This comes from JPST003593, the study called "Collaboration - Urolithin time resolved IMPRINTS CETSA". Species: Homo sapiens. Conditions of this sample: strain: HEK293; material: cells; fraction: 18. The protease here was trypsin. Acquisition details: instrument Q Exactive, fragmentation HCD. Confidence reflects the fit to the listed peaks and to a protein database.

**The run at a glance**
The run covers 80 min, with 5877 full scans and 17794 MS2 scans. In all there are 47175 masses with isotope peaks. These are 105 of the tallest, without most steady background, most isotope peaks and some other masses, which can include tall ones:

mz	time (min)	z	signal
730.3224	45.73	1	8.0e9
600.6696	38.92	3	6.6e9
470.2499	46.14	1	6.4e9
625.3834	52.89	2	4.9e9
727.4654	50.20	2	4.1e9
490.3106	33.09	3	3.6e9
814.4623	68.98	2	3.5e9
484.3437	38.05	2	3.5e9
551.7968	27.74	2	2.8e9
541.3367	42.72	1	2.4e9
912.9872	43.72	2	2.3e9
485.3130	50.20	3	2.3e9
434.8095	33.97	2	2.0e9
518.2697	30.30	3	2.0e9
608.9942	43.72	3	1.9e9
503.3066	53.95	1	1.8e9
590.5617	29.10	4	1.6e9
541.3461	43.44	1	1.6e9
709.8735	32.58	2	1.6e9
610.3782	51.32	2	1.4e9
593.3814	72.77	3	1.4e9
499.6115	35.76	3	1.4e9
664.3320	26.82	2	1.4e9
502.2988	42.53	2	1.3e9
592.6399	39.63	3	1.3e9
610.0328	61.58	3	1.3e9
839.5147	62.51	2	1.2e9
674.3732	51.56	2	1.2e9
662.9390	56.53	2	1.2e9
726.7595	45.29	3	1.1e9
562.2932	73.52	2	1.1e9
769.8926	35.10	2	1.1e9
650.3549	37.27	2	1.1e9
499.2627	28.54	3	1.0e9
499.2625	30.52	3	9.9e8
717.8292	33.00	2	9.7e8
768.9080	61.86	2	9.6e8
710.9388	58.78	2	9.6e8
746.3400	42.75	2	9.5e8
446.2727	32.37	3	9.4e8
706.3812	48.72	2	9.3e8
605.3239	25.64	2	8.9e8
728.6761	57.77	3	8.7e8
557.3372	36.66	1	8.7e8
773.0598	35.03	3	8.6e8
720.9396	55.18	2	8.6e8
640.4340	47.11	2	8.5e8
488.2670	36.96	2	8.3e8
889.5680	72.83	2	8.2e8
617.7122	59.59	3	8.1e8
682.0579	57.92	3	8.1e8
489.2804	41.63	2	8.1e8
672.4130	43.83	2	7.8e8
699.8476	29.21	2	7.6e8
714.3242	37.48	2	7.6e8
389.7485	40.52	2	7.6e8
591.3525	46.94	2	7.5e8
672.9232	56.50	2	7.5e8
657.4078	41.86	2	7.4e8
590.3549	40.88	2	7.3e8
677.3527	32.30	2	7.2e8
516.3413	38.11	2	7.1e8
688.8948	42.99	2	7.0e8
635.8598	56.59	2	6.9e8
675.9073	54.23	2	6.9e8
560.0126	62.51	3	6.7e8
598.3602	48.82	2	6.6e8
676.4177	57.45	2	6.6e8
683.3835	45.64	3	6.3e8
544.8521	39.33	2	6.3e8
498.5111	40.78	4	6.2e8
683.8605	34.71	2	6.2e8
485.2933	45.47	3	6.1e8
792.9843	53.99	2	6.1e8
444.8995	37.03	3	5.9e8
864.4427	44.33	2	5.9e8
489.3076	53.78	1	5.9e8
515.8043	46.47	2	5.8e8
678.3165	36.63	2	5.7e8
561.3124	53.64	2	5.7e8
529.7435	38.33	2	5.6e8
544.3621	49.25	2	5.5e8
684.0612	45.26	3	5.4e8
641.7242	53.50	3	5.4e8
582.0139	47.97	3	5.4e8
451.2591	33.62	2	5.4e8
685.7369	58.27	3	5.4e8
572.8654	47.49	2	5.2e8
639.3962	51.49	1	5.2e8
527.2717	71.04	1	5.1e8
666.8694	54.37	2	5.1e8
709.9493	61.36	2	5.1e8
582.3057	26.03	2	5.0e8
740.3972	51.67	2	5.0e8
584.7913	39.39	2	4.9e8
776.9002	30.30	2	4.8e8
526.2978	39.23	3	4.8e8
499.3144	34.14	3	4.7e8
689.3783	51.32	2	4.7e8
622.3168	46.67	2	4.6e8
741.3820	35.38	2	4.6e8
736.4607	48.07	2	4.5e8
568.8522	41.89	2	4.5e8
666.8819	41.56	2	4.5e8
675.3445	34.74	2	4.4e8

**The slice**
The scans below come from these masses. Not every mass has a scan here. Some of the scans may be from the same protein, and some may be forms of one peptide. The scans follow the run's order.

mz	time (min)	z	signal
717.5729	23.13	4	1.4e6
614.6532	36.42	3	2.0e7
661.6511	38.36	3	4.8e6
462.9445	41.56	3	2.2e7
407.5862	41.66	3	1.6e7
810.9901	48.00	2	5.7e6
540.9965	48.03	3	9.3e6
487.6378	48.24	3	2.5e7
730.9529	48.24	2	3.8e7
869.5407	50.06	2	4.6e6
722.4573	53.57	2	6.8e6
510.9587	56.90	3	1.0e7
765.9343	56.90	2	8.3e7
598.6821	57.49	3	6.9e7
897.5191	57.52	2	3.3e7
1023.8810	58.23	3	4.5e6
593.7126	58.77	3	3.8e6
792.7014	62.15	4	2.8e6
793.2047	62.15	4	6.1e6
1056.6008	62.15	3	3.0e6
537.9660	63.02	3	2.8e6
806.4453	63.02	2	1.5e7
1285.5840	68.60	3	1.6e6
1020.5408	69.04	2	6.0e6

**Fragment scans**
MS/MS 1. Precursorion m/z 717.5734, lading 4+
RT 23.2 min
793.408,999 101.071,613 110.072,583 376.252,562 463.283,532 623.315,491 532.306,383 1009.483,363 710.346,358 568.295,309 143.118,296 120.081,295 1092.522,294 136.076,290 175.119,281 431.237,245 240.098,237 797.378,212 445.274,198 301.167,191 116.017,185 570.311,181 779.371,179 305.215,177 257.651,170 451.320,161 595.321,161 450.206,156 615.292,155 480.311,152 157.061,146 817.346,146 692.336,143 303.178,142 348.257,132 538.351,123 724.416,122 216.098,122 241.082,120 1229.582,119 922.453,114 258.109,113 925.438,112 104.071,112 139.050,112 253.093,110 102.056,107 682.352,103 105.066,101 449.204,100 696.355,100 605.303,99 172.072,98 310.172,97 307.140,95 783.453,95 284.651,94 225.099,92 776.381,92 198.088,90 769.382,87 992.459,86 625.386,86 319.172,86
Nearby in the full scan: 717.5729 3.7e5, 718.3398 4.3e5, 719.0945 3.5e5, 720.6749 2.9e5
Identified fragments: 175.12 -> y1+ +R, 303.18 -> y2+ +Q, 431.24 -> y3+ +Q, 568.30 -> y4+ +H, 284.65 -> y4++, 696.36 -> y5+ +Q, 793.41 -> y6+ +P, 922.45 -> y7+ +E, 1009.48 -> y8+ +S, 376.25 -> b1+ +(tmtpro)-A, 463.28 -> b2+ +S, 623.32 -> b3+ +C(cam), 710.35 -> b4+ +S, 797.38 -> b5+ +S, 925.44 -> b6+ +Q, 776.38 -> y6-NH3+, 992.46 -> y8-NH3+, 1092.52 -> y9-CH4SO+, 1229.58 -> y10-CH4SO+, 445.27 -> b2-H2O+, 605.30 -> b3-H2O+, 692.34 -> b4-H2O+, 779.37 -> b5-H2O+, 348.26 -> a1+, 595.32 -> a3+, 682.35 -> a4+, 769.38 -> a5+, 198.09 -> int(SQ-H2O), 216.10 -> int(SQ), 225.10 -> int(DH-CO), 240.10 -> int(QE-H2O), 253.09 -> int(DH), 258.11 -> int(QE), 101.07 -> imm(Q), 102.06 -> imm(E), 110.07 -> imm(H), 120.08 -> imm(F), 305.22 -> whole tag
ID: (tmtpro)-ASC(cam)SSQQEFQDHM(ox)SEPQHQQR as its M+2 isotope, high

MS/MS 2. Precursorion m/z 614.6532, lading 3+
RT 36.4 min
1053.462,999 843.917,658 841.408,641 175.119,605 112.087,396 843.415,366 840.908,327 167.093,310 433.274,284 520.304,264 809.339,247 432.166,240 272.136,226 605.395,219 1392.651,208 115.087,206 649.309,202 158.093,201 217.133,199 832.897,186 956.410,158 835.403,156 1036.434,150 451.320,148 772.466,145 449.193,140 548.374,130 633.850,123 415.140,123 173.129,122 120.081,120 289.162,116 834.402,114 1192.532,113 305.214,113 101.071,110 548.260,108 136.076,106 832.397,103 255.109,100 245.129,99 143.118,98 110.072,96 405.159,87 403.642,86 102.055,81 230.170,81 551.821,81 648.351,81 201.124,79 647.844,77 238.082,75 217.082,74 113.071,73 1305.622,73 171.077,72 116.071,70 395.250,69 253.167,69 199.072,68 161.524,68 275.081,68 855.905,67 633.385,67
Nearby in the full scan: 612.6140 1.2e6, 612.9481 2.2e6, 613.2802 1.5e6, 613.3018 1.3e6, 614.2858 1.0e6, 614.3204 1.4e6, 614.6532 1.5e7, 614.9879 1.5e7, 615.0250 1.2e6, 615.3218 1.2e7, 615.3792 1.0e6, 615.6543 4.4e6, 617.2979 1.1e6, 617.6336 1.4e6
Identified fragments: 175.12 -> y1+ +R, 289.16 -> y2+ +N, 449.19 -> y3+ +C(cam), 548.26 -> y4+ +V, 649.31 -> y5+ +T, 809.34 -> y6+ +C(cam), 956.41 -> y7+ +F, 1053.46 -> y8+ +P, 433.27 -> b1+ +(tmtpro)-Q, 520.30 -> b2+ +S, 633.39 -> b3+ +L, 395.25 -> b4++ +R, 647.84 -> b8++, 158.09 -> y1-NH3+, 272.14 -> y2-NH3+, 432.17 -> y3-NH3+, 1036.43 -> y8-NH3+, 1192.53 -> y9-NH3+, 1305.62 -> y10-NH3+, 1392.65 -> y11-NH3+, 772.47 -> b4-NH3+, 605.40 -> a3+, 173.13 -> int(SL-CO), 201.12 -> int(SL), 217.13 -> int(PF-CO), 245.13 -> int(PF), 275.08 -> int(C(cam)N), 405.16 -> int(PFC(cam)), 101.07 -> imm(Q), 112.09 -> imm(R-NH3), 120.08 -> imm(F), 305.21 -> whole tag, 648.35 -> b8++ 13C
ID: (tmtpro)-QSLRPFC(cam)TVC(cam)NR, high

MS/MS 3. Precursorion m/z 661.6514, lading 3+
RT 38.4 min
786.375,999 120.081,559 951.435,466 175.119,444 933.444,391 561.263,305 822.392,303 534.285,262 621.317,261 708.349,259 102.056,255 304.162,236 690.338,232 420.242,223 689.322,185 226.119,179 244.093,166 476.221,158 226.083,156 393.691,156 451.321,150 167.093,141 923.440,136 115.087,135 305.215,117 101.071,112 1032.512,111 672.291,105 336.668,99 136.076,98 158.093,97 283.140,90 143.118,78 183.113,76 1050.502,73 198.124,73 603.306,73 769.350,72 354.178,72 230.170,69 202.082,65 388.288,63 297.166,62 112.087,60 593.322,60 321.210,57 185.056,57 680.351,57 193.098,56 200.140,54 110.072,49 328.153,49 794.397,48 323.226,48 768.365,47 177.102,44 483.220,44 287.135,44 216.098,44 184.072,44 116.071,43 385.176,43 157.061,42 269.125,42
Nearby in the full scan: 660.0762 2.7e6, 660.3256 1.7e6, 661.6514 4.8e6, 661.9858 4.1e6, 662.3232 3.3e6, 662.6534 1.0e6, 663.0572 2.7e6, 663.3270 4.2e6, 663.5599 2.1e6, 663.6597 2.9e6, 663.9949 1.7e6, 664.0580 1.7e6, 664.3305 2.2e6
Identified fragments: 175.12 -> y1+ +R, 304.16 -> y2+ +E, 561.26 -> y5+ +GAE, 689.32 -> y6+ +Q, 786.38 -> y7+ +P, 393.69 -> y7++, 933.44 -> y8+ +F, 1032.51 -> y9+ +V, 420.24 -> b1+ +(tmtpro)-D, 534.29 -> b2+ +N, 621.32 -> b3+ +S, 708.35 -> b4+ +S, 822.39 -> b5+ +N, 951.44 -> b6+ +E, 1050.50 -> b7+ +V, 158.09 -> y1-NH3+, 287.14 -> y2-NH3+, 672.29 -> y6-NH3+, 768.37 -> y7-H2O+, 769.35 -> y7-NH3+, 385.18 -> y7-NH3++, 603.31 -> b3-H2O+, 690.34 -> b4-H2O+, 593.32 -> a3+, 680.35 -> a4+, 794.40 -> a5+, 923.44 -> a6+, 184.07 -> int(NS-H2O), 198.12 -> int(PQ-CO), 202.08 -> int(NS), 216.10 -> int(NE-CO), 226.08 -> int(NE-H2O), 226.12 -> int(PQ), 244.09 -> int(NE), 283.14 -> int(PQG), 354.18 -> int(PQGA), 483.22 -> int(PQGAE), 101.07 -> imm(Q), 102.06 -> imm(E), 112.09 -> imm(R-NH3), 120.08 -> imm(F), 305.22 -> whole tag
ID: (tmtpro)-DNSSNEVFPQGAEER, high

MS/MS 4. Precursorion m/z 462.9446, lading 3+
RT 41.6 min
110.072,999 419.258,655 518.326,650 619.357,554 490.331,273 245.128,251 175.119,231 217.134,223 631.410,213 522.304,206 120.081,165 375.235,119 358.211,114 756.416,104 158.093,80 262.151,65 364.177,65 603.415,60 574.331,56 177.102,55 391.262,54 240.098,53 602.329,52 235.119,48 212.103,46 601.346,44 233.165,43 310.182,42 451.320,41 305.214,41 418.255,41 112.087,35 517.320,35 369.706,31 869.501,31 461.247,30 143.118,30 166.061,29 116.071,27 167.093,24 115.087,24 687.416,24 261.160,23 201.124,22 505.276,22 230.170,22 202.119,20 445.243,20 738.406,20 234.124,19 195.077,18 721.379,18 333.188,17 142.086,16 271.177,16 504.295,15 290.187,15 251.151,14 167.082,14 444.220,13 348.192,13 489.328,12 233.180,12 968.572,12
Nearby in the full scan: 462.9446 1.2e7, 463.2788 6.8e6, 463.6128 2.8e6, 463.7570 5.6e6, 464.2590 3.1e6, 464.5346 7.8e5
Identified fragments: 175.12 -> y1+ +R, 262.15 -> y2+ +S, 375.24 -> y3+ +L, 522.30 -> y4+ +F, 619.36 -> y5+ +P, 310.18 -> y5++, 756.42 -> y6+ +H, 869.50 -> y7+ +I, 968.57 -> y8+ +V, 419.26 -> b1+ +(tmtpro)-N, 518.33 -> b2+ +V, 631.41 -> b3+ +I, 158.09 -> y1-NH3+, 358.21 -> y3-NH3+, 504.30 -> y4-H2O+, 505.28 -> y4-NH3+, 601.35 -> y5-H2O+, 602.33 -> y5-NH3+, 738.41 -> y6-H2O+, 369.71 -> y6-H2O++, 391.26 -> a1+, 490.33 -> a2+, 603.42 -> a3+, 201.12 -> int(LS), 217.13 -> int(PF-CO), 233.17 -> int(FL-CO), 235.12 -> int(HP), 245.13 -> int(PF), 251.15 -> int(IH), 261.16 -> int(FL), 348.19 -> int(FLS), 445.24 -> int(PFLS), 110.07 -> imm(H), 112.09 -> imm(R-NH3), 120.08 -> imm(F), 305.21 -> whole tag
ID: (tmtpro)-NVIHPFLSR, high

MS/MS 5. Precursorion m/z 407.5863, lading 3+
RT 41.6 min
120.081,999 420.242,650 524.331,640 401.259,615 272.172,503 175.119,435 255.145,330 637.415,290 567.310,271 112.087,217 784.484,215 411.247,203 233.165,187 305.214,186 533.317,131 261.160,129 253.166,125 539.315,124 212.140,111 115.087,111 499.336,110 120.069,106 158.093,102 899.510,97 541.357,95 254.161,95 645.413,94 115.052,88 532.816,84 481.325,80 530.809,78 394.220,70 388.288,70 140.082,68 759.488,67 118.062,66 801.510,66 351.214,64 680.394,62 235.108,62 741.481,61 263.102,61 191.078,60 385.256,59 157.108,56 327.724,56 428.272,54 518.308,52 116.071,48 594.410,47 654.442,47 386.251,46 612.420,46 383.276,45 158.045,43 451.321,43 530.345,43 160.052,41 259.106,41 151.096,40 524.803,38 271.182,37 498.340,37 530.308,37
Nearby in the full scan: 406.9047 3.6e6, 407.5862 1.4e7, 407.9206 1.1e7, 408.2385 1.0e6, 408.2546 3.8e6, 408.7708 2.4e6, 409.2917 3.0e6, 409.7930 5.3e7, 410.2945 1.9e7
Identified fragments: 175.12 -> y1+ +R, 272.17 -> y2+ +P, 428.27 -> y3+ +R, 541.36 -> y4+ +L, 271.18 -> y4++, 654.44 -> y5+ +L, 327.72 -> y5++, 801.51 -> y6+ +F, 401.26 -> y6++, 420.24 -> b1+ +(tmtpro)-D, 567.31 -> b2+ +F, 680.39 -> b3+ +L, 157.11 -> y1-H2O+, 158.09 -> y1-NH3+, 254.16 -> y2-H2O+, 255.15 -> y2-NH3+, 411.25 -> y3-NH3+, 524.33 -> y4-NH3+, 637.42 -> y5-NH3+, 784.48 -> y6-NH3+, 539.32 -> a2+, 233.17 -> int(FL-CO), 261.16 -> int(FL), 383.28 -> int(LLR), 530.35 -> int(FLLR), 112.09 -> imm(R-NH3), 120.08 -> imm(F), 305.21 -> whole tag
ID: (tmtpro)-DFLLRPR, high

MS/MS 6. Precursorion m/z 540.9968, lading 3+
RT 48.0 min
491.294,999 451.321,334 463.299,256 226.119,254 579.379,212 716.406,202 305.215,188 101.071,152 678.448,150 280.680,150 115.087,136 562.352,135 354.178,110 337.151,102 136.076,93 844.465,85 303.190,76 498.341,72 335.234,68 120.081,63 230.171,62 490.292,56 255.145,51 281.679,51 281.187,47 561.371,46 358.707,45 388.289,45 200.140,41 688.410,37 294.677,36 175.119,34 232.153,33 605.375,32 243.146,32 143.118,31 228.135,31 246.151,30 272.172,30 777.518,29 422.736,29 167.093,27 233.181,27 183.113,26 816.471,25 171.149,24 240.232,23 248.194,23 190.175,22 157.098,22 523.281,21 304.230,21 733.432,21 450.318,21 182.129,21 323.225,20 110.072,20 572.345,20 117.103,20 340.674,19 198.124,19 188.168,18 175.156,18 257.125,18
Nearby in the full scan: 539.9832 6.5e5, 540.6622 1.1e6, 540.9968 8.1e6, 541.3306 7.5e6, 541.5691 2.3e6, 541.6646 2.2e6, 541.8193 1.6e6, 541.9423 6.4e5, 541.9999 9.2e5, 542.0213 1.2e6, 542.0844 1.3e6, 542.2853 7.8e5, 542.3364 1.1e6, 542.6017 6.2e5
Identified fragments: 451.32 -> y1+ +K(tmtpro), 579.38 -> y2+ +Q, 678.45 -> y3+ +V, 777.52 -> y4+ +V, 491.29 -> b1+ +(tmtpro)-W, 716.41 -> b3+ +PQ, 844.47 -> b4+ +Q, 561.37 -> y2-H2O+, 562.35 -> y2-NH3+, 281.68 -> y2-NH3++, 463.30 -> a1+, 688.41 -> a3+, 816.47 -> a4+, 198.12 -> int(PQ-CO), 200.14 -> int(QV-CO), 226.12 -> int(PQ), 228.14 -> int(QV), 257.13 -> int(QQ), 354.18 -> int(PQQ), 101.07 -> imm(Q), 305.22 -> whole tag
ID: (tmtpro)-WPQQVVQK(tmtpro), high

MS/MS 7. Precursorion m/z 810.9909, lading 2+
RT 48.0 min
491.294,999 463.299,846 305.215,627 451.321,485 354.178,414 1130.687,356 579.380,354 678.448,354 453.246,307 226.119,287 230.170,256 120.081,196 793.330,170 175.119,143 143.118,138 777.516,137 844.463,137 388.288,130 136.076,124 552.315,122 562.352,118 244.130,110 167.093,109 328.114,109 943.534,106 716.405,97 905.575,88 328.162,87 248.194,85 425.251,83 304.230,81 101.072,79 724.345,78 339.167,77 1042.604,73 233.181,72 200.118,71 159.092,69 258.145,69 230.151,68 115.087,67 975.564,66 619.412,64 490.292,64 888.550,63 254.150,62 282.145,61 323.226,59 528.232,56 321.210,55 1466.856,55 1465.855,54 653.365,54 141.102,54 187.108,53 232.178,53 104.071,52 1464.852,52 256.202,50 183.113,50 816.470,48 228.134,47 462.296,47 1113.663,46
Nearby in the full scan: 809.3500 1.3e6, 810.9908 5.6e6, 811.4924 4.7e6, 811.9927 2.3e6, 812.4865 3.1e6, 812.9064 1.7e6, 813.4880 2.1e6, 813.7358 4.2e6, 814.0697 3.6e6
Same neutral mass as scan 6, in a different charge state and at about the same time. Recurring here: scan 6's b1+, b3+, b4+, y1+, y2+, y3+ and y4+.
Identified fragments: 451.32 -> y1+ +K(tmtpro), 579.38 -> y2+ +Q, 678.45 -> y3+ +V, 777.52 -> y4+ +V, 905.58 -> y5+ +Q, 1130.69 -> y7+ +PQ, 491.29 -> b1+ +(tmtpro)-W, 716.41 -> b3+ +PQ, 844.46 -> b4+ +Q, 943.53 -> b5+ +V, 1042.60 -> b6+ +V, 562.35 -> y2-NH3+, 888.55 -> y5-NH3+, 1113.66 -> y7-NH3+, 463.30 -> a1+, 816.47 -> a4+, 226.12 -> int(PQ), 228.13 -> int(QV), 354.18 -> int(PQQ), 453.25 -> int(PQQV), 552.32 -> int(PQQVV), 101.07 -> imm(Q), 159.09 -> imm(W), 305.22 -> whole tag
ID: (tmtpro)-WPQQVVQK(tmtpro), high

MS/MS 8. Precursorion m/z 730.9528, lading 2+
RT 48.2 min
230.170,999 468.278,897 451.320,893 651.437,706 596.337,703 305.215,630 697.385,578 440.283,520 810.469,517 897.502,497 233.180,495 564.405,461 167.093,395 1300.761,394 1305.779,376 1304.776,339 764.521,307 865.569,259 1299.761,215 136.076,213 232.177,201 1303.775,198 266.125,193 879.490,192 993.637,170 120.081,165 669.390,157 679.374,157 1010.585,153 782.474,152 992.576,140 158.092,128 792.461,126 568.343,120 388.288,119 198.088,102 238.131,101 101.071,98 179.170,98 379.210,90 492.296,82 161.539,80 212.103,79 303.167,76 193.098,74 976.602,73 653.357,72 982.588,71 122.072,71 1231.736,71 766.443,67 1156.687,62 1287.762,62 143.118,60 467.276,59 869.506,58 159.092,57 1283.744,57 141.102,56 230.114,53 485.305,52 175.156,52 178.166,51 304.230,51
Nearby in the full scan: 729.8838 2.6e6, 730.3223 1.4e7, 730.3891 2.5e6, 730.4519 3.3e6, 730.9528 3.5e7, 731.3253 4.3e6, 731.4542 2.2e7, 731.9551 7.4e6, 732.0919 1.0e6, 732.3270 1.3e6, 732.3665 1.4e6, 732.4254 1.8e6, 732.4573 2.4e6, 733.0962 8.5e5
Identified fragments: 451.32 -> y1+ +K(tmtpro), 564.41 -> y2+ +L, 651.44 -> y3+ +S, 764.52 -> y4+ +L, 865.57 -> y5+ +T, 468.28 -> b1+ +(tmtpro)-Y, 596.34 -> b2+ +Q, 697.39 -> b3+ +T, 810.47 -> b4+ +L, 897.50 -> b5+ +S, 1010.59 -> b6+ +L, 976.60 -> y6-NH3+, 679.37 -> b3-H2O+, 792.46 -> b4-H2O+, 879.49 -> b5-H2O+, 992.58 -> b6-H2O+, 440.28 -> a1+, 568.34 -> a2+, 669.39 -> a3+, 782.47 -> a4+, 869.51 -> a5+, 982.59 -> a6+, 212.10 -> int(QT-H2O), 230.11 -> int(QT), 101.07 -> imm(Q), 136.08 -> imm(Y), 305.22 -> whole tag
ID: (tmtpro)-YQTLSLK(tmtpro), high

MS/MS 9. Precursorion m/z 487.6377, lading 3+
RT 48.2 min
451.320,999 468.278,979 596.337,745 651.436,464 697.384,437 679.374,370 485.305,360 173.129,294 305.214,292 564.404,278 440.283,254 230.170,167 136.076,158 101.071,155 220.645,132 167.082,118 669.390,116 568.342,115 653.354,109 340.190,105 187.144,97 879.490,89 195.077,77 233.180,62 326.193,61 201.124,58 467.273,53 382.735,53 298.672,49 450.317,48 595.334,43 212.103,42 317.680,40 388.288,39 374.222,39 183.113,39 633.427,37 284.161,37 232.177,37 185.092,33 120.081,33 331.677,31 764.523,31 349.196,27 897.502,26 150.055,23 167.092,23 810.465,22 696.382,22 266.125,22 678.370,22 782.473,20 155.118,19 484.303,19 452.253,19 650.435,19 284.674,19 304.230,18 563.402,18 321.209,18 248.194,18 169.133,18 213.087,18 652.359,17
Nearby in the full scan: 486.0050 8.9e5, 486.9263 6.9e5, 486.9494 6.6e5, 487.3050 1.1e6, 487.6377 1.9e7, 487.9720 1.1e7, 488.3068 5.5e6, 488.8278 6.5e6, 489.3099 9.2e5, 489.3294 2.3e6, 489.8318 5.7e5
The same neutral mass as scan 8, at another charge and at about the same time. Shared peaks include that scan's b2+, b3+, b4+, b5+, y1+, y2+, y3+ and y4+.
Identified fragments: 451.32 -> y1+ +K(tmtpro), 564.40 -> y2+ +L, 651.44 -> y3+ +S, 764.52 -> y4+ +L, 468.28 -> b1+ +(tmtpro)-Y, 596.34 -> b2+ +Q, 697.38 -> b3+ +T, 810.47 -> b4+ +L, 897.50 -> b5+ +S, 633.43 -> y3-H2O+, 679.37 -> b3-H2O+, 879.49 -> b5-H2O+, 440.28 -> a1+, 568.34 -> a2+, 669.39 -> a3+, 782.47 -> a4+, 173.13 -> int(LS-CO), 183.11 -> int(LS-H2O), 201.12 -> int(LS), 101.07 -> imm(Q), 136.08 -> imm(Y), 305.21 -> whole tag
ID: (tmtpro)-YQTLSLK(tmtpro), high

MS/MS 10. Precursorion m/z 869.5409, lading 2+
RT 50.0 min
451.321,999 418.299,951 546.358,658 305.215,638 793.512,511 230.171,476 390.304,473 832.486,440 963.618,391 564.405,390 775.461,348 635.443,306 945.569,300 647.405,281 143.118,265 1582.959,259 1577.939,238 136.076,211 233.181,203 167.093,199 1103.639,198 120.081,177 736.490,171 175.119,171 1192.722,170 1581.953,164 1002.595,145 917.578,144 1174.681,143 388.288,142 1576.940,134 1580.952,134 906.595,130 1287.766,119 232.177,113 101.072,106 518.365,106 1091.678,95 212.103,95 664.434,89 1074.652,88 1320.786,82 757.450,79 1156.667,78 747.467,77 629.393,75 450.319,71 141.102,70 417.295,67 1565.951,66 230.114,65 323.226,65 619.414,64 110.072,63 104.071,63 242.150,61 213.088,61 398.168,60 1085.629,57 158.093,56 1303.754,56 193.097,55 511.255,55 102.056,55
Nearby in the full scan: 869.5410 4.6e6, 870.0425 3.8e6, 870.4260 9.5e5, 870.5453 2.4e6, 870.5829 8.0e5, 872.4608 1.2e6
Identified fragments: 451.32 -> y1+ +K(tmtpro), 564.41 -> y2+ +L, 635.44 -> y3+ +A, 736.49 -> y4+ +T, 793.51 -> y5+ +G, 906.60 -> y6+ +L, 963.62 -> y7+ +G, 1091.68 -> y8+ +Q, 1192.72 -> y9+ +T, 1320.79 -> y10+ +Q, 418.30 -> b1+ +(tmtpro)-L, 546.36 -> b2+ +Q, 647.41 -> b3+ +T, 775.46 -> b4+ +Q, 832.49 -> b5+ +G, 945.57 -> b6+ +L, 1002.60 -> b7+ +G, 1103.64 -> b8+ +T, 1174.68 -> b9+ +A, 1287.77 -> b10+ +L, 1074.65 -> y8-NH3+, 1303.75 -> y10-NH3+, 629.39 -> b3-H2O+, 757.45 -> b4-H2O+, 1085.63 -> b8-H2O+, 1156.67 -> b9-H2O+, 390.30 -> a1+, 518.37 -> a2+, 619.41 -> a3+, 747.47 -> a4+, 917.58 -> a6+, 212.10 -> int(QT-H2O), 230.11 -> int(QT), 101.07 -> imm(Q), 305.22 -> whole tag
ID: (tmtpro)-LQTQGLGTALK(tmtpro), high

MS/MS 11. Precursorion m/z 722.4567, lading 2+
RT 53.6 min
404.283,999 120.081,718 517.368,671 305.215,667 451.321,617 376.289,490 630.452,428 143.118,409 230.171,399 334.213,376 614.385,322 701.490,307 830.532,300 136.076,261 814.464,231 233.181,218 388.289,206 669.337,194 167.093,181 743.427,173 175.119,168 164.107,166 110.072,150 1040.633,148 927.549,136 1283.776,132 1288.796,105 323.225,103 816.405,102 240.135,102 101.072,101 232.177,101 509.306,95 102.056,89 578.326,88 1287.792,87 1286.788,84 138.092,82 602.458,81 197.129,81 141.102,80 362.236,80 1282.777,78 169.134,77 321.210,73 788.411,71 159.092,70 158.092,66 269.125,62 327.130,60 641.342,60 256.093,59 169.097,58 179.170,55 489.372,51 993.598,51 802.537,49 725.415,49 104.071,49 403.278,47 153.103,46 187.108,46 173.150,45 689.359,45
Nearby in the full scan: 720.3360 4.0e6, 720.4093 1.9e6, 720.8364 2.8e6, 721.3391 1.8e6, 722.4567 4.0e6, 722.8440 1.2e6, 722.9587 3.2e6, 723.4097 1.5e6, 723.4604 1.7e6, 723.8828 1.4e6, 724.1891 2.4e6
Identified fragments: 451.32 -> y1+ +K(tmtpro), 614.39 -> y2+ +Y, 743.43 -> y3+ +E, 814.46 -> y4+ +A, 927.55 -> y5+ +L, 1040.63 -> y6+ +L, 404.28 -> b1+ +(tmtpro)-V, 517.37 -> b2+ +L, 630.45 -> b3+ +L, 701.49 -> b4+ +A, 830.53 -> b5+ +E, 993.60 -> b6+ +Y, 725.42 -> y3-H2O+, 376.29 -> a1+, 489.37 -> a2+, 602.46 -> a3+, 802.54 -> a5+, 102.06 -> imm(E), 136.08 -> imm(Y), 305.22 -> whole tag
ID: (tmtpro)-VLLAEYK(tmtpro), high

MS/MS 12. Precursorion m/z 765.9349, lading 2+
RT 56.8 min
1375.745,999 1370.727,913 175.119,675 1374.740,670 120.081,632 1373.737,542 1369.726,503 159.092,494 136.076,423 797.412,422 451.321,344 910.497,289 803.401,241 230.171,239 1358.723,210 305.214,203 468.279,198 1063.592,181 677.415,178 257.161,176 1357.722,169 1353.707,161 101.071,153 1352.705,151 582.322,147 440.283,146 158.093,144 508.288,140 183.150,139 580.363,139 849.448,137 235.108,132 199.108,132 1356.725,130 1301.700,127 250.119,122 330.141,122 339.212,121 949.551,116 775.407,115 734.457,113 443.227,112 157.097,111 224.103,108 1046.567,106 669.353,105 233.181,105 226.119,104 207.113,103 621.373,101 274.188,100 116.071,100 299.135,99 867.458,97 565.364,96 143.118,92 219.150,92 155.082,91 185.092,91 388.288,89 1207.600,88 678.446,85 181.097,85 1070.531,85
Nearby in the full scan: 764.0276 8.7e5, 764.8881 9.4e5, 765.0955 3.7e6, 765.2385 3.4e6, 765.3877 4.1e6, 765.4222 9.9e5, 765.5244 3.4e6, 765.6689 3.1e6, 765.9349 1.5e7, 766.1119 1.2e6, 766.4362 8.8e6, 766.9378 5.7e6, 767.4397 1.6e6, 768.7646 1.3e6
Identified fragments: 175.12 -> y1+ +R, 274.19 -> y2+ +V, 508.29 -> y4+ +SF, 621.37 -> y5+ +L, 734.46 -> y6+ +L, 949.55 -> y8+ +SQ, 1063.59 -> y9+ +N, 468.28 -> b1+ +(tmtpro)-Y, 582.32 -> b2+ +N, 669.35 -> b3+ +S, 797.41 -> b4+ +Q, 910.50 -> b5+ +L, 158.09 -> y1-NH3+, 257.16 -> y2-NH3+, 1046.57 -> y9-NH3+, 440.28 -> a1+, 330.14 -> int(NSQ), 443.23 -> int(NSQL), 101.07 -> imm(Q), 120.08 -> imm(F), 136.08 -> imm(Y), 305.21 -> whole tag
ID: (tmtpro)-YNSQLLSFVR, high

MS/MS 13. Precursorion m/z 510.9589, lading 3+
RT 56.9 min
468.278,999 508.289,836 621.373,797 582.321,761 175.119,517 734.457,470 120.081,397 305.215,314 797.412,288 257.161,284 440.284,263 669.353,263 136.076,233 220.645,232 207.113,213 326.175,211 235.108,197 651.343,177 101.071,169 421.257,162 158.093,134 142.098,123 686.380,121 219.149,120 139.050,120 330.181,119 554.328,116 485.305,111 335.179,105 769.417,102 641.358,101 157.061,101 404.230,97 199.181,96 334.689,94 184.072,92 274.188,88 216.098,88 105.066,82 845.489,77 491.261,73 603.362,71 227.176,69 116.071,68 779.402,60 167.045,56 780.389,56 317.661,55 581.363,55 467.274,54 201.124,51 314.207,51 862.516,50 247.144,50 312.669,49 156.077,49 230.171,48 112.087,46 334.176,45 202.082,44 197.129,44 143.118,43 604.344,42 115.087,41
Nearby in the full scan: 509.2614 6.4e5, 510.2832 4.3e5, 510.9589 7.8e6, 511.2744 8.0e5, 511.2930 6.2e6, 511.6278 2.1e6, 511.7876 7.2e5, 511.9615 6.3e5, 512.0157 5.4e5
Same neutral mass as scan 12, at another charge and at about the same time. Shared peaks include that scan's b2+, b3+, b4+, y1+, y2+, y4+, y5+ and y6+.
Identified fragments: 175.12 -> y1+ +R, 274.19 -> y2+ +V, 421.26 -> y3+ +F, 508.29 -> y4+ +S, 621.37 -> y5+ +L, 734.46 -> y6+ +L, 862.52 -> y7+ +Q, 468.28 -> b1+ +(tmtpro)-Y, 582.32 -> b2+ +N, 669.35 -> b3+ +S, 797.41 -> b4+ +Q, 158.09 -> y1-NH3+, 257.16 -> y2-NH3+, 404.23 -> y3-NH3+, 491.26 -> y4-NH3+, 603.36 -> y5-H2O+, 604.34 -> y5-NH3+, 845.49 -> y7-NH3+, 651.34 -> b3-H2O+, 779.40 -> b4-H2O+, 780.39 -> b4-NH3+, 440.28 -> a1+, 554.33 -> a2+, 641.36 -> a3+, 769.42 -> a4+, 184.07 -> int(NS-H2O), 199.18 -> int(LL-CO), 201.12 -> int(LS), 202.08 -> int(NS), 207.11 -> int(SF-CO), 216.10 -> int(SQ), 219.15 -> int(FV-CO), 227.18 -> int(LL), 235.11 -> int(SF), 247.14 -> int(FV), 314.21 -> int(LLS), 334.18 -> int(SFV), 101.07 -> imm(Q), 112.09 -> imm(R-NH3), 120.08 -> imm(F), 136.08 -> imm(Y), 305.22 -> whole tag
ID: (tmtpro)-YNSQLLSFVR, high

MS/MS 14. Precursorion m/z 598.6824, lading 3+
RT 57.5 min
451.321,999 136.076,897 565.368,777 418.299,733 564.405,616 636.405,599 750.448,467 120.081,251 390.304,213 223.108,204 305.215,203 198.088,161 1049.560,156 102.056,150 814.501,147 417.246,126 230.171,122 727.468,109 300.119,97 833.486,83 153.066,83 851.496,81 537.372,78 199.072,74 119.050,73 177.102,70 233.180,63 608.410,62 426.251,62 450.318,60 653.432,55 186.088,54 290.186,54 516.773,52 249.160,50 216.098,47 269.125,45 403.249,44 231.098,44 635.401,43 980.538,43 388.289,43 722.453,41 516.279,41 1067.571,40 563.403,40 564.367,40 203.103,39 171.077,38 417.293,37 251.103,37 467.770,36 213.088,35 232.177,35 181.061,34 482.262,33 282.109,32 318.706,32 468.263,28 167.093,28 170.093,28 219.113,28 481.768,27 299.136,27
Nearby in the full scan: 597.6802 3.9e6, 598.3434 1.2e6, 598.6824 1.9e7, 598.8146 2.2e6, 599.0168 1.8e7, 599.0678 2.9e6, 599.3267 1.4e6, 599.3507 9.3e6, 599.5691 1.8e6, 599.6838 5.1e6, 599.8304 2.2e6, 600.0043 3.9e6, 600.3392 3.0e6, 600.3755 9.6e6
Identified fragments: 451.32 -> y1+ +K(tmtpro), 564.41 -> y2+ +L, 727.47 -> y3+ +Y, 814.50 -> y4+ +S, 418.30 -> b1+ +(tmtpro)-I, 565.37 -> b2+ +F, 636.41 -> b3+ +A, 750.45 -> b4+ +N, 851.50 -> b5+ +T, 980.54 -> b6+ +E, 1067.57 -> b7+ +S, 833.49 -> b5-H2O+, 1049.56 -> b7-H2O+, 390.30 -> a1+, 537.37 -> a2+, 608.41 -> a3+, 722.45 -> a4+, 186.09 -> int(AN), 198.09 -> int(NT-H2O), 203.10 -> int(TE-CO), 213.09 -> int(TE-H2O), 216.10 -> int(NT), 219.11 -> int(FA), 223.11 -> int(SY-CO), 231.10 -> int(TE), 251.10 -> int(SY), 102.06 -> imm(E), 120.08 -> imm(F), 136.08 -> imm(Y), 305.22 -> whole tag
ID: (tmtpro)-IFANTESYLK(tmtpro), high

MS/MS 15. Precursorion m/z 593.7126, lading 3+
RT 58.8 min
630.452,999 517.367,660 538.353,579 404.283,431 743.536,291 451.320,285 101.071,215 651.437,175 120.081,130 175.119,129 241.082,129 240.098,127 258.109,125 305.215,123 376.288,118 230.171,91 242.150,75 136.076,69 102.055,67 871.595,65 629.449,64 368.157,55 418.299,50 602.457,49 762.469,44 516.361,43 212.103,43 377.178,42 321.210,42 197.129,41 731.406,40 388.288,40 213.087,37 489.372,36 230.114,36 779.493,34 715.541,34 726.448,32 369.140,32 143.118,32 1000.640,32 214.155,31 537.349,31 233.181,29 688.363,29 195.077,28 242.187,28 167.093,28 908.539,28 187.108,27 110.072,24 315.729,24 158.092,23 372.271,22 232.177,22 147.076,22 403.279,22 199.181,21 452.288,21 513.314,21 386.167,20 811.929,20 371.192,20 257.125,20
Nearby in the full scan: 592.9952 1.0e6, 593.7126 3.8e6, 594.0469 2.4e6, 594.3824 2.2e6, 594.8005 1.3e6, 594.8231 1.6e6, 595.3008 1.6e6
Identified fragments: 451.32 -> y1+ +K(tmtpro), 538.35 -> y2+ +S, 651.44 -> y3+ +L, 779.49 -> y4+ +Q, 908.54 -> y5+ +E, 404.28 -> b1+ +(tmtpro)-V, 517.37 -> b2+ +I, 630.45 -> b3+ +L, 743.54 -> b4+ +I, 871.60 -> b5+ +Q, 1000.64 -> b6+ +E, 762.47 -> y4-NH3+, 376.29 -> a1+, 489.37 -> a2+, 602.46 -> a3+, 715.54 -> a4+, 214.16 -> int(IQ-CO), 230.11 -> int(QE-CO), 240.10 -> int(QE-H2O), 242.15 -> int(IQ), 258.11 -> int(QE), 368.16 -> int(QEQ-H2O), 371.19 -> int(IQE), 386.17 -> int(QEQ), 101.07 -> imm(Q), 102.06 -> imm(E), 305.22 -> whole tag
ID: (tmtpro)-VILIQEQLSK(tmtpro), high

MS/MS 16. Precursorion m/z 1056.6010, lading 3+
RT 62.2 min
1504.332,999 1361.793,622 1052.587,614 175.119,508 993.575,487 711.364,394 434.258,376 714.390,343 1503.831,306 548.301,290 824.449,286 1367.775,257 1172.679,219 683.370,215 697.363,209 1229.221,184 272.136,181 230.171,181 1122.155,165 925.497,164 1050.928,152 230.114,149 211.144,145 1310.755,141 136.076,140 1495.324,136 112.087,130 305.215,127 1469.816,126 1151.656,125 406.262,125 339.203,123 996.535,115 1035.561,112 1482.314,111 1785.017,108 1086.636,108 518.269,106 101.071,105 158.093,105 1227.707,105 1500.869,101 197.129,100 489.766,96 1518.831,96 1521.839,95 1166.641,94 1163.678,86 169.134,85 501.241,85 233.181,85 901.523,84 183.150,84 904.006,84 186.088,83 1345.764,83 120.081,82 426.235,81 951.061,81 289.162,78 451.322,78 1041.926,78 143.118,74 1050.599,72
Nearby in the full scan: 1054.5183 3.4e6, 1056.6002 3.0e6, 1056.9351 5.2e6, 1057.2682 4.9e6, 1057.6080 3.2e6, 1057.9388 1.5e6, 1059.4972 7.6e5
Identified fragments: 175.12 -> y1+ +R, 289.16 -> y2+ +N, 518.27 -> y4+ +TQ, 714.39 -> y6+ +PV, 1052.59 -> y9+ +PLQ, 1151.66 -> y10+ +V, 1361.79 -> y12+ +PL, 901.52 -> y16++, 951.06 -> y17++ +V, 1086.64 -> y20++ +GLT, 1122.16 -> y21++ +A, 1172.68 -> y22++ +T, 1229.22 -> y23++ +L, 1310.76 -> y24++ +Y, 1367.78 -> y25++ +N, 434.26 -> b1+ +(tmtpro)-E, 548.30 -> b2+ +N, 711.36 -> b3+ +Y, 824.45 -> b4+ +L, 925.50 -> b5+ +T, 996.54 -> b6+ +A, 1166.64 -> b8+ +GL, 904.01 -> b14++, 1163.68 -> b19++, 1227.71 -> b20++ +Q, 158.09 -> y1-NH3+, 272.14 -> y2-NH3+, 501.24 -> y4-NH3+, 697.36 -> y6-NH3+, 1500.87 -> y13-NH3+, 1785.02 -> y16-NH3+, 406.26 -> a1+, 683.37 -> a3+, 1050.60 -> precursor-H2O+++, 1050.93 -> precursor-NH3+++, 169.13 -> int(VP-CO), 183.15 -> int(PL-CO), 186.09 -> int(GQ), 197.13 -> int(VP), 211.14 -> int(PL), 230.11 -> int(TQ), 339.20 -> int(PLQ), 426.24 -> int(QPVT), 101.07 -> imm(Q), 112.09 -> imm(R-NH3), 136.08 -> imm(Y), 305.22 -> whole tag
ID: (tmtpro)-ENYLTAGLTVGQVRPLVPLQPVTQNR, high

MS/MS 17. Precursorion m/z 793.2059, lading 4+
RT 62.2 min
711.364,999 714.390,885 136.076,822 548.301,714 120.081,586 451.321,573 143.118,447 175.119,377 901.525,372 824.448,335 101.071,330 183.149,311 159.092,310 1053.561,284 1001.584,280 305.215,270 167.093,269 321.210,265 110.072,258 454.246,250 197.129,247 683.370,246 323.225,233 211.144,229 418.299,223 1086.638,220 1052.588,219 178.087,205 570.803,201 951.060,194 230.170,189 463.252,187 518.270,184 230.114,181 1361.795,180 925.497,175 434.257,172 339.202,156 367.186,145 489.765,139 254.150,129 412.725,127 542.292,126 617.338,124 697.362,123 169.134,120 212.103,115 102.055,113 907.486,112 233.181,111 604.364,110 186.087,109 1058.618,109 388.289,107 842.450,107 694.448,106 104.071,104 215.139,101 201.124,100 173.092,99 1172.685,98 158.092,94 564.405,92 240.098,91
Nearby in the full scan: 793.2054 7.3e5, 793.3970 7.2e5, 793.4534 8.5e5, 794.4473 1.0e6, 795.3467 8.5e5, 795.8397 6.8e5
Identified fragments: 175.12 -> y1+ +R, 518.27 -> y4+ +TQN, 617.34 -> y5+ +V, 714.39 -> y6+ +P, 842.45 -> y7+ +Q, 1052.59 -> y9+ +PL, 1361.80 -> y12+ +PLV, 901.53 -> y16++, 951.06 -> y17++ +V, 1001.58 -> y18++ +T, 1086.64 -> y20++ +GL, 1172.69 -> y22++ +TA, 434.26 -> b1+ +(tmtpro)-E, 548.30 -> b2+ +N, 711.36 -> b3+ +Y, 824.45 -> b4+ +L, 925.50 -> b5+ +T, 1053.56 -> b7+ +AG, 1058.62 -> b17++, 158.09 -> y1-NH3+, 697.36 -> y6-NH3+, 412.73 -> y7-H2O++, 907.49 -> b5-H2O+, 683.37 -> a3+, 169.13 -> int(VP-CO), 173.09 -> int(TA), 183.15 -> int(PL-CO), 186.09 -> int(GQ), 197.13 -> int(VP), 201.12 -> int(TV), 211.14 -> int(PL), 212.10 -> int(TQ-H2O), 215.14 -> int(LT), 230.11 -> int(TQ), 339.20 -> int(PLQ), 101.07 -> imm(Q), 102.06 -> imm(E), 136.08 -> imm(Y), 305.22 -> whole tag
ID: (tmtpro)-ENYLTAGLTVGQVRPLVPLQPVTQNR as its M+2 isotope, high

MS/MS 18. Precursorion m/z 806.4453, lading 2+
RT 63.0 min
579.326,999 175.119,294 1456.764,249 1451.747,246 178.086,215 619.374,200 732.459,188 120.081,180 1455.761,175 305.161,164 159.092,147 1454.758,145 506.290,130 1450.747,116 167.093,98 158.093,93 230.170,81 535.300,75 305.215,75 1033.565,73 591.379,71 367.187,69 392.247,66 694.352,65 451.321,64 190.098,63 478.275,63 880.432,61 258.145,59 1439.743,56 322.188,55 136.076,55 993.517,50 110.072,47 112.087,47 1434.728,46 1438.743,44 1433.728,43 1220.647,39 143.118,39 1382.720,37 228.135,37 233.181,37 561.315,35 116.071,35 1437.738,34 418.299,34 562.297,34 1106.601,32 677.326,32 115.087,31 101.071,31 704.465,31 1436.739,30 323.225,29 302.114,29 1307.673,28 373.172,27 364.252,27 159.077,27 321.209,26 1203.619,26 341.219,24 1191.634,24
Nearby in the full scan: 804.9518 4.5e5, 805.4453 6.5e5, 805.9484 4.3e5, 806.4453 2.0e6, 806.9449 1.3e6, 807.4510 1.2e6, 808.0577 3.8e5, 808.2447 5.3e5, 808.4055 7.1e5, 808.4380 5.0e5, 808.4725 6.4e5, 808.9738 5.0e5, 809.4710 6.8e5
Identified fragments: 175.12 -> y1+ +R, 322.19 -> y2+ +F, 478.28 -> y4+ +GV, 579.33 -> y5+ +T, 694.35 -> y6+ +D, 880.43 -> y7+ +W, 993.52 -> y8+ +L, 1106.60 -> y9+ +L, 1220.65 -> y10+ +N, 392.25 -> b1+ +(tmtpro)-S, 506.29 -> b2+ +N, 619.37 -> b3+ +L, 732.46 -> b4+ +L, 1033.57 -> b6+ +WD, 1191.63 -> b8+ +TG, 158.09 -> y1-NH3+, 305.16 -> y2-NH3+, 561.32 -> y5-H2O+, 562.30 -> y5-NH3+, 677.33 -> y6-NH3+, 1203.62 -> y10-NH3+, 364.25 -> a1+, 591.38 -> a3+, 704.47 -> a4+, 159.08 -> int(TG), 228.14 -> int(NL), 258.15 -> int(TGV), 302.11 -> int(WD), 341.22 -> int(NLL), 373.17 -> int(DTGV), 112.09 -> imm(R-NH3), 120.08 -> imm(F), 159.09 -> imm(W), 305.22 -> whole tag
ID: (tmtpro)-SNLLWDTGVFR, high

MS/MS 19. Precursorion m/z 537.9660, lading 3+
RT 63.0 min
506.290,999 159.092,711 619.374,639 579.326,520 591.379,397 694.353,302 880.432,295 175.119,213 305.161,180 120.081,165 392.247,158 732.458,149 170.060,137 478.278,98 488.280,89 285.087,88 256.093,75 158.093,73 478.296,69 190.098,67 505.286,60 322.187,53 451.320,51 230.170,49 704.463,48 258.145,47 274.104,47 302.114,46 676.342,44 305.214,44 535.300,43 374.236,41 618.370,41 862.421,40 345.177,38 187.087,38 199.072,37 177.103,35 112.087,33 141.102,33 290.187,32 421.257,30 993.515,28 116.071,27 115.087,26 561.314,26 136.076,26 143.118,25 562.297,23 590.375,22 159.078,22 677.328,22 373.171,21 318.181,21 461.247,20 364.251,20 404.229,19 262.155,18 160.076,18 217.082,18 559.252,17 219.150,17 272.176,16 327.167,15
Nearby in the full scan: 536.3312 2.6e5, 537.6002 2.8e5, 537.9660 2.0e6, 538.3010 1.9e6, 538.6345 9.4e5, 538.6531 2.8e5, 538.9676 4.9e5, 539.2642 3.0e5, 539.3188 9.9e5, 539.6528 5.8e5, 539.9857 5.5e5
The same neutral mass as scan 18, in a different charge state and at about the same time. The peaks in common include scan 18's b4+, y1+, y2+, y4+, y5+, y6+, y7+ and y8+.
Identified fragments: 175.12 -> y1+ +R, 322.19 -> y2+ +F, 421.26 -> y3+ +V, 478.28 -> y4+ +G, 579.33 -> y5+ +T, 694.35 -> y6+ +D, 880.43 -> y7+ +W, 993.52 -> y8+ +L, 392.25 -> b1+ +(tmtpro)-S, 506.29 -> b2+ +N, 619.37 -> b3+ +L, 732.46 -> b4+ +L, 158.09 -> y1-NH3+, 305.16 -> y2-NH3+, 404.23 -> y3-NH3+, 461.25 -> y4-NH3+, 561.31 -> y5-H2O+, 562.30 -> y5-NH3+, 676.34 -> y6-H2O+, 677.33 -> y6-NH3+, 862.42 -> y7-H2O+, 488.28 -> b2-H2O+, 364.25 -> a1+, 478.30 -> a2+, 591.38 -> a3+, 704.46 -> a4+, 159.08 -> int(TG), 199.07 -> int(DT-H2O), 217.08 -> int(DT), 256.09 -> int(DTG-H2O), 258.15 -> int(TGV), 274.10 -> int(DTG), 302.11 -> int(WD), 373.17 -> int(DTGV), 112.09 -> imm(R-NH3), 120.08 -> imm(F), 159.09 -> imm(W), 305.21 -> whole tag
ID: (tmtpro)-SNLLWDTGVFR, high

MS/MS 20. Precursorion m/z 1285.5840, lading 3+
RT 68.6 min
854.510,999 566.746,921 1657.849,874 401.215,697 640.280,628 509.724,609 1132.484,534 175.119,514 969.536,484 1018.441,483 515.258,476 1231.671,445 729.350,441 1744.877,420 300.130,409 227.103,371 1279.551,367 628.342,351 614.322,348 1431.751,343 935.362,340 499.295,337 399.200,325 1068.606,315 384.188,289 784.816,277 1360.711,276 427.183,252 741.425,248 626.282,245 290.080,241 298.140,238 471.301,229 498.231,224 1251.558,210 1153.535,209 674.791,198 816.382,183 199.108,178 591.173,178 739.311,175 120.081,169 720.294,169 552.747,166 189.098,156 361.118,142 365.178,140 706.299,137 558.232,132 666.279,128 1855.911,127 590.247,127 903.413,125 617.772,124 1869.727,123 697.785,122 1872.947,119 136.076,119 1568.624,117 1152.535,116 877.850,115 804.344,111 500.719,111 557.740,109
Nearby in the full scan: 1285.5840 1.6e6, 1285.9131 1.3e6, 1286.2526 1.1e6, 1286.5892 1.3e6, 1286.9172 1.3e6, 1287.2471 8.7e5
Identified fragments: 175.12 -> y1+ +R, 401.22 -> y3+ +PE, 515.26 -> y4+ +N, 628.34 -> y5+ +L, 741.43 -> y6+ +L, 854.51 -> y7+ +L, 969.54 -> y8+ +D, 1068.61 -> y9+ +V, 1231.67 -> y10+ +Y, 1360.71 -> y11+ +E, 1431.75 -> y12+ +A, 1657.85 -> y14+ +PE, 1744.88 -> y15+ +S, 1872.95 -> y16+ +Q, 499.30 -> b1+ +(tmtpro)-H(cam), 614.32 -> b2+ +D, 729.35 -> b3+ +D, 365.18 -> b3++, 816.38 -> b4+ +S, 903.41 -> b5+ +S, 1018.44 -> b6+ +D, 509.72 -> b6++, 1132.48 -> b7+ +N, 566.75 -> b7++, 1279.55 -> b8+ +F, 640.28 -> b8++, 720.29 -> b9++ +C(cam), 1568.62 -> b10+ +E, 784.82 -> b10++, 877.85 -> b12++ +AD, 1869.73 -> b13+ +D, 935.36 -> b13++, 384.19 -> y3-NH3+, 498.23 -> y4-NH3+, 1855.91 -> y16-NH3+, 500.72 -> b6-H2O++, 557.74 -> b7-H2O++, 558.23 -> b7-NH3++, 471.30 -> a1+, 1251.56 -> a8+, 199.11 -> int(PE-CO), 227.10 -> int(PE), 290.08 -> int(C(cam)E), 298.14 -> int(PEA), 361.12 -> int(C(cam)EA), 427.18 -> int(PEAE), 590.25 -> int(PEAEY), 120.08 -> imm(F), 136.08 -> imm(Y)
ID: (tmtpro)-H(cam)DDSSDNFC(cam)EADDIQSPEAEYVDLLLNPER, fairly high

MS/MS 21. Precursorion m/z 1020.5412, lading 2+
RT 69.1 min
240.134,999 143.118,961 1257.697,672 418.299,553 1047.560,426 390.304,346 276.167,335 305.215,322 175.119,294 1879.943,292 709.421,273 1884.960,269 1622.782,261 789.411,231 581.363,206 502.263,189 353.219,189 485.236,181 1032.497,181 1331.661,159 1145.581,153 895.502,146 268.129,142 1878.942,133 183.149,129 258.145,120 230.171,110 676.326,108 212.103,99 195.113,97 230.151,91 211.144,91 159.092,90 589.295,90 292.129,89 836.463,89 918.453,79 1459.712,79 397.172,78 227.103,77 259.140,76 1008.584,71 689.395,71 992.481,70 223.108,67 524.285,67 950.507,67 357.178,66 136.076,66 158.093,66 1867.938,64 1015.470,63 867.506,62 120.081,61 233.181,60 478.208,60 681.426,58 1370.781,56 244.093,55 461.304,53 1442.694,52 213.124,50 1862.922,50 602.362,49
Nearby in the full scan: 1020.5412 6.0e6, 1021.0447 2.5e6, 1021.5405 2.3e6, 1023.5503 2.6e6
Identified fragments: 175.12 -> y1+ +R, 276.17 -> y2+ +T, 502.26 -> y4+ +PE, 589.30 -> y5+ +S, 676.33 -> y6+ +S, 789.41 -> y7+ +L, 918.45 -> y8+ +E, 1032.50 -> y9+ +N, 1145.58 -> y10+ +I, 1331.66 -> y11+ +W, 1459.71 -> y12+ +Q, 1622.78 -> y13+ +Y, 418.30 -> b1+ +(tmtpro)-I, 581.36 -> b2+ +Y, 709.42 -> b3+ +Q, 895.50 -> b4+ +W, 1008.58 -> b5+ +I, 158.09 -> y1-NH3+, 259.14 -> y2-NH3+, 485.24 -> y4-NH3+, 1015.47 -> y9-NH3+, 1442.69 -> y12-NH3+, 390.30 -> a1+, 681.43 -> a3+, 867.51 -> a4+, 227.10 -> int(PE), 244.09 -> int(NE), 292.13 -> int(YQ), 357.18 -> int(INE), 478.21 -> int(YQW), 136.08 -> imm(Y), 159.09 -> imm(W), 305.22 -> whole tag
ID: (tmtpro)-IYQWINELSSPETR, high

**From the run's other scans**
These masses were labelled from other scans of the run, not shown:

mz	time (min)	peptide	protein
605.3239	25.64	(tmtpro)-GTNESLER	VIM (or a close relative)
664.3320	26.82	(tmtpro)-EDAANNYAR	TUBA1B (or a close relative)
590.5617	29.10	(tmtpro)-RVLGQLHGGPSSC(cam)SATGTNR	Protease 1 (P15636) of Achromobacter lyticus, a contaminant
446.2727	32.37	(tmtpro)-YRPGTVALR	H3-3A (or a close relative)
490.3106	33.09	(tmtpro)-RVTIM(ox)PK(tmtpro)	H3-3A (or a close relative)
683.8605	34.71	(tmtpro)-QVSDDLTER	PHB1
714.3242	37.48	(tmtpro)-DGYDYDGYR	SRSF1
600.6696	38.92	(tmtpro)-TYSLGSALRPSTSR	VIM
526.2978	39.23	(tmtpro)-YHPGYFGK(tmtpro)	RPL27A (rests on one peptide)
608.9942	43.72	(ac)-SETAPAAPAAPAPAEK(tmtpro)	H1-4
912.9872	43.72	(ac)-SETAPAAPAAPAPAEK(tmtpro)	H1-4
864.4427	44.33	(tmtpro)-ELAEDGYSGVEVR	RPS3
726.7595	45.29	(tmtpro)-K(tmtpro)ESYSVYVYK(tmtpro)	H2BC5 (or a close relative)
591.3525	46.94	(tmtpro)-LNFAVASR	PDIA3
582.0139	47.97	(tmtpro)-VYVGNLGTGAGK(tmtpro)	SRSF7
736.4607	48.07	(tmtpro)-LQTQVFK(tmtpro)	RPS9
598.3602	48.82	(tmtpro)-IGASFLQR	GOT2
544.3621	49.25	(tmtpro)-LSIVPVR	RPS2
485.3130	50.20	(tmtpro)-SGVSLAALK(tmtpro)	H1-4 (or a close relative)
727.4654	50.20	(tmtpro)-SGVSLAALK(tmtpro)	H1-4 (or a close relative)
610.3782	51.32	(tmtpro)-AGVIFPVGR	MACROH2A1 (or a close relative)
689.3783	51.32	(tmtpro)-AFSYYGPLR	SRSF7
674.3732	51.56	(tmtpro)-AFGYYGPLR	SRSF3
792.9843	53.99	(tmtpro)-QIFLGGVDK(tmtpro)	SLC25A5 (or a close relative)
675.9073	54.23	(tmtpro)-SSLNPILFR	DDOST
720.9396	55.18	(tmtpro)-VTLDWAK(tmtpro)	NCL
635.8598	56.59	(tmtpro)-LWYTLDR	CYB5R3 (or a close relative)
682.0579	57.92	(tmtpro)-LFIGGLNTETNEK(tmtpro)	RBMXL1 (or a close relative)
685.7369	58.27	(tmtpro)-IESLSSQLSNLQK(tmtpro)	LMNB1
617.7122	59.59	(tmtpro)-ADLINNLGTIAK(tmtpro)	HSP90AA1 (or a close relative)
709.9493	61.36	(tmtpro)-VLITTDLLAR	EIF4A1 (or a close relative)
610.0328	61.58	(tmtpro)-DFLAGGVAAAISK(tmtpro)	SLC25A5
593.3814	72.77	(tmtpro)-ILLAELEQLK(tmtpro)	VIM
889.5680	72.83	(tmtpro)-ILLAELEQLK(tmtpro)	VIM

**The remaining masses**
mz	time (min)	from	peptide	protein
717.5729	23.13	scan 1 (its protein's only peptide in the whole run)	(tmtpro)-ASC(cam)SSQQEFQDHM(ox)SEPQHQQR as its M+2 isotope	CIZ1 (rests on one peptide)
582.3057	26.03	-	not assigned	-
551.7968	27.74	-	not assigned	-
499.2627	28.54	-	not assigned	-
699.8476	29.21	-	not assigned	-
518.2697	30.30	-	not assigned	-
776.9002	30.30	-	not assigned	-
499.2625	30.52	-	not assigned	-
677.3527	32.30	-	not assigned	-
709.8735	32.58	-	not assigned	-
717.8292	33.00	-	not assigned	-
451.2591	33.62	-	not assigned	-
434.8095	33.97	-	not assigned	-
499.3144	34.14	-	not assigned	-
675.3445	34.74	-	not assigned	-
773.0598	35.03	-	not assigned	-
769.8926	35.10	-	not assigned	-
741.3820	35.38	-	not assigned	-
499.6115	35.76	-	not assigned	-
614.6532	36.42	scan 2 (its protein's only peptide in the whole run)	(tmtpro)-QSLRPFC(cam)TVC(cam)NR	CIZ1 (rests on one peptide)
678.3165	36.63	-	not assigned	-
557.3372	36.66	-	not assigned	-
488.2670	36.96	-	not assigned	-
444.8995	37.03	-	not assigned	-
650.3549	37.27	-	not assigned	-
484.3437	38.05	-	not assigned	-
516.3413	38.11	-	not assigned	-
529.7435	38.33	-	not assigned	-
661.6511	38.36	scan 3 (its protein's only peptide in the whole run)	(tmtpro)-DNSSNEVFPQGAEER	VEZT (rests on one peptide)
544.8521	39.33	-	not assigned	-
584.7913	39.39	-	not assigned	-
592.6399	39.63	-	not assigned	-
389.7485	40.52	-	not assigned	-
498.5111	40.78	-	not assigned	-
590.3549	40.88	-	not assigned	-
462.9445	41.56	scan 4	(tmtpro)-NVIHPFLSR	VARS1
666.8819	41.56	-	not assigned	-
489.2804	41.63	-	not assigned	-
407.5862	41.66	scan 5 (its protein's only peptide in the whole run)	(tmtpro)-DFLLRPR	NEDD4L (rests on one peptide)
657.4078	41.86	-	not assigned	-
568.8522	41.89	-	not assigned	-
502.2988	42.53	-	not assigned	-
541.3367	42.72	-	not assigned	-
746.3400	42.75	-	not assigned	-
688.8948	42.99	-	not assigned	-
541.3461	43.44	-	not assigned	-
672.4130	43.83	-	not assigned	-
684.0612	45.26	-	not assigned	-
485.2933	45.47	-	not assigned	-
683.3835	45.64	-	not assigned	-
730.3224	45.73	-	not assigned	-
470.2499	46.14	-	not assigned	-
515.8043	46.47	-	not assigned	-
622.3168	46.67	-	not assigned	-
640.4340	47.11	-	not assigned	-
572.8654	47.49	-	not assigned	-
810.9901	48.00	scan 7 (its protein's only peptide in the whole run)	(tmtpro)-WPQQVVQK(tmtpro)	HMGA2 (rests on one peptide)
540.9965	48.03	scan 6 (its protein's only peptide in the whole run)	(tmtpro)-WPQQVVQK(tmtpro)	HMGA2 (rests on one peptide)
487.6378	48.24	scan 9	(tmtpro)-YQTLSLK(tmtpro)	SMC3
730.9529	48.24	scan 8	(tmtpro)-YQTLSLK(tmtpro)	SMC3
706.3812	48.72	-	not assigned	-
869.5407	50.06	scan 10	(tmtpro)-LQTQGLGTALK(tmtpro)	ERO1A (or a close relative)
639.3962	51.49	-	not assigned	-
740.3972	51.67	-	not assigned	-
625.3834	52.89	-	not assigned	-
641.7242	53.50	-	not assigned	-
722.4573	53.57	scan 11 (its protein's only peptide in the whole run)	(tmtpro)-VLLAEYK(tmtpro)	PKN2 (rests on one peptide)
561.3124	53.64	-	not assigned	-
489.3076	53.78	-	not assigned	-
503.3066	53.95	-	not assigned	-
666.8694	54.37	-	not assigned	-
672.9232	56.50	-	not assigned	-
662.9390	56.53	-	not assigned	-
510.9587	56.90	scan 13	(tmtpro)-YNSQLLSFVR	TFRC
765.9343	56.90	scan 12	(tmtpro)-YNSQLLSFVR	TFRC
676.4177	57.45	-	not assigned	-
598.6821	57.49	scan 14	(tmtpro)-IFANTESYLK(tmtpro)	NCBP1
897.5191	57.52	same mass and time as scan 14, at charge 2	(tmtpro)-IFANTESYLK(tmtpro)	NCBP1
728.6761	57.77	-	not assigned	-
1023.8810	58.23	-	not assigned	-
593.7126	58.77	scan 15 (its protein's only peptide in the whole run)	(tmtpro)-VILIQEQLSK(tmtpro)	POLR3B (rests on one peptide)
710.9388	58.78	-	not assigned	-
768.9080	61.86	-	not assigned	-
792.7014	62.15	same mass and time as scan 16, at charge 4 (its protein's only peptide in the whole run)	(tmtpro)-ENYLTAGLTVGQVRPLVPLQPVTQNR	PKP2 (rests on one peptide)
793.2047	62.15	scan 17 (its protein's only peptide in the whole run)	(tmtpro)-ENYLTAGLTVGQVRPLVPLQPVTQNR as its M+2 isotope	PKP2 (rests on one peptide)
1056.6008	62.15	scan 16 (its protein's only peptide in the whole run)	(tmtpro)-ENYLTAGLTVGQVRPLVPLQPVTQNR	PKP2 (rests on one peptide)
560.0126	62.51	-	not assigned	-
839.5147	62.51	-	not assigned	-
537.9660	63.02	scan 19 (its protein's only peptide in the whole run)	(tmtpro)-SNLLWDTGVFR	APOBEC3D (or a close relative) (rests on one peptide)
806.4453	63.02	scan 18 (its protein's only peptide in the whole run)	(tmtpro)-SNLLWDTGVFR	APOBEC3D (or a close relative) (rests on one peptide)
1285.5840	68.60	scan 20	(tmtpro)-H(cam)DDSSDNFC(cam)EADDIQSPEAEYVDLLLNPER	ERO1A
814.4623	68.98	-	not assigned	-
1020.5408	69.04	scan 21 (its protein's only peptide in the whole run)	(tmtpro)-IYQWINELSSPETR	CNOT9 (rests on one peptide)
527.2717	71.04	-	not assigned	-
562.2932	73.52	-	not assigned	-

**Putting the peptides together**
- Scans 1 and 2: 2 peptides of Cip1-interacting zinc finger protein (CIZ1, Q9ULV3). These scans cover residues 600-620 and 681-692 of its 898 residues.
- Scans 10 and 20: 2 peptides of ERO1-like protein alpha (ERO1A, Q96HE7). These scans cover residues 158-187 and 403-413 of its 468 residues. 1 of the peptides could also come from a close relative.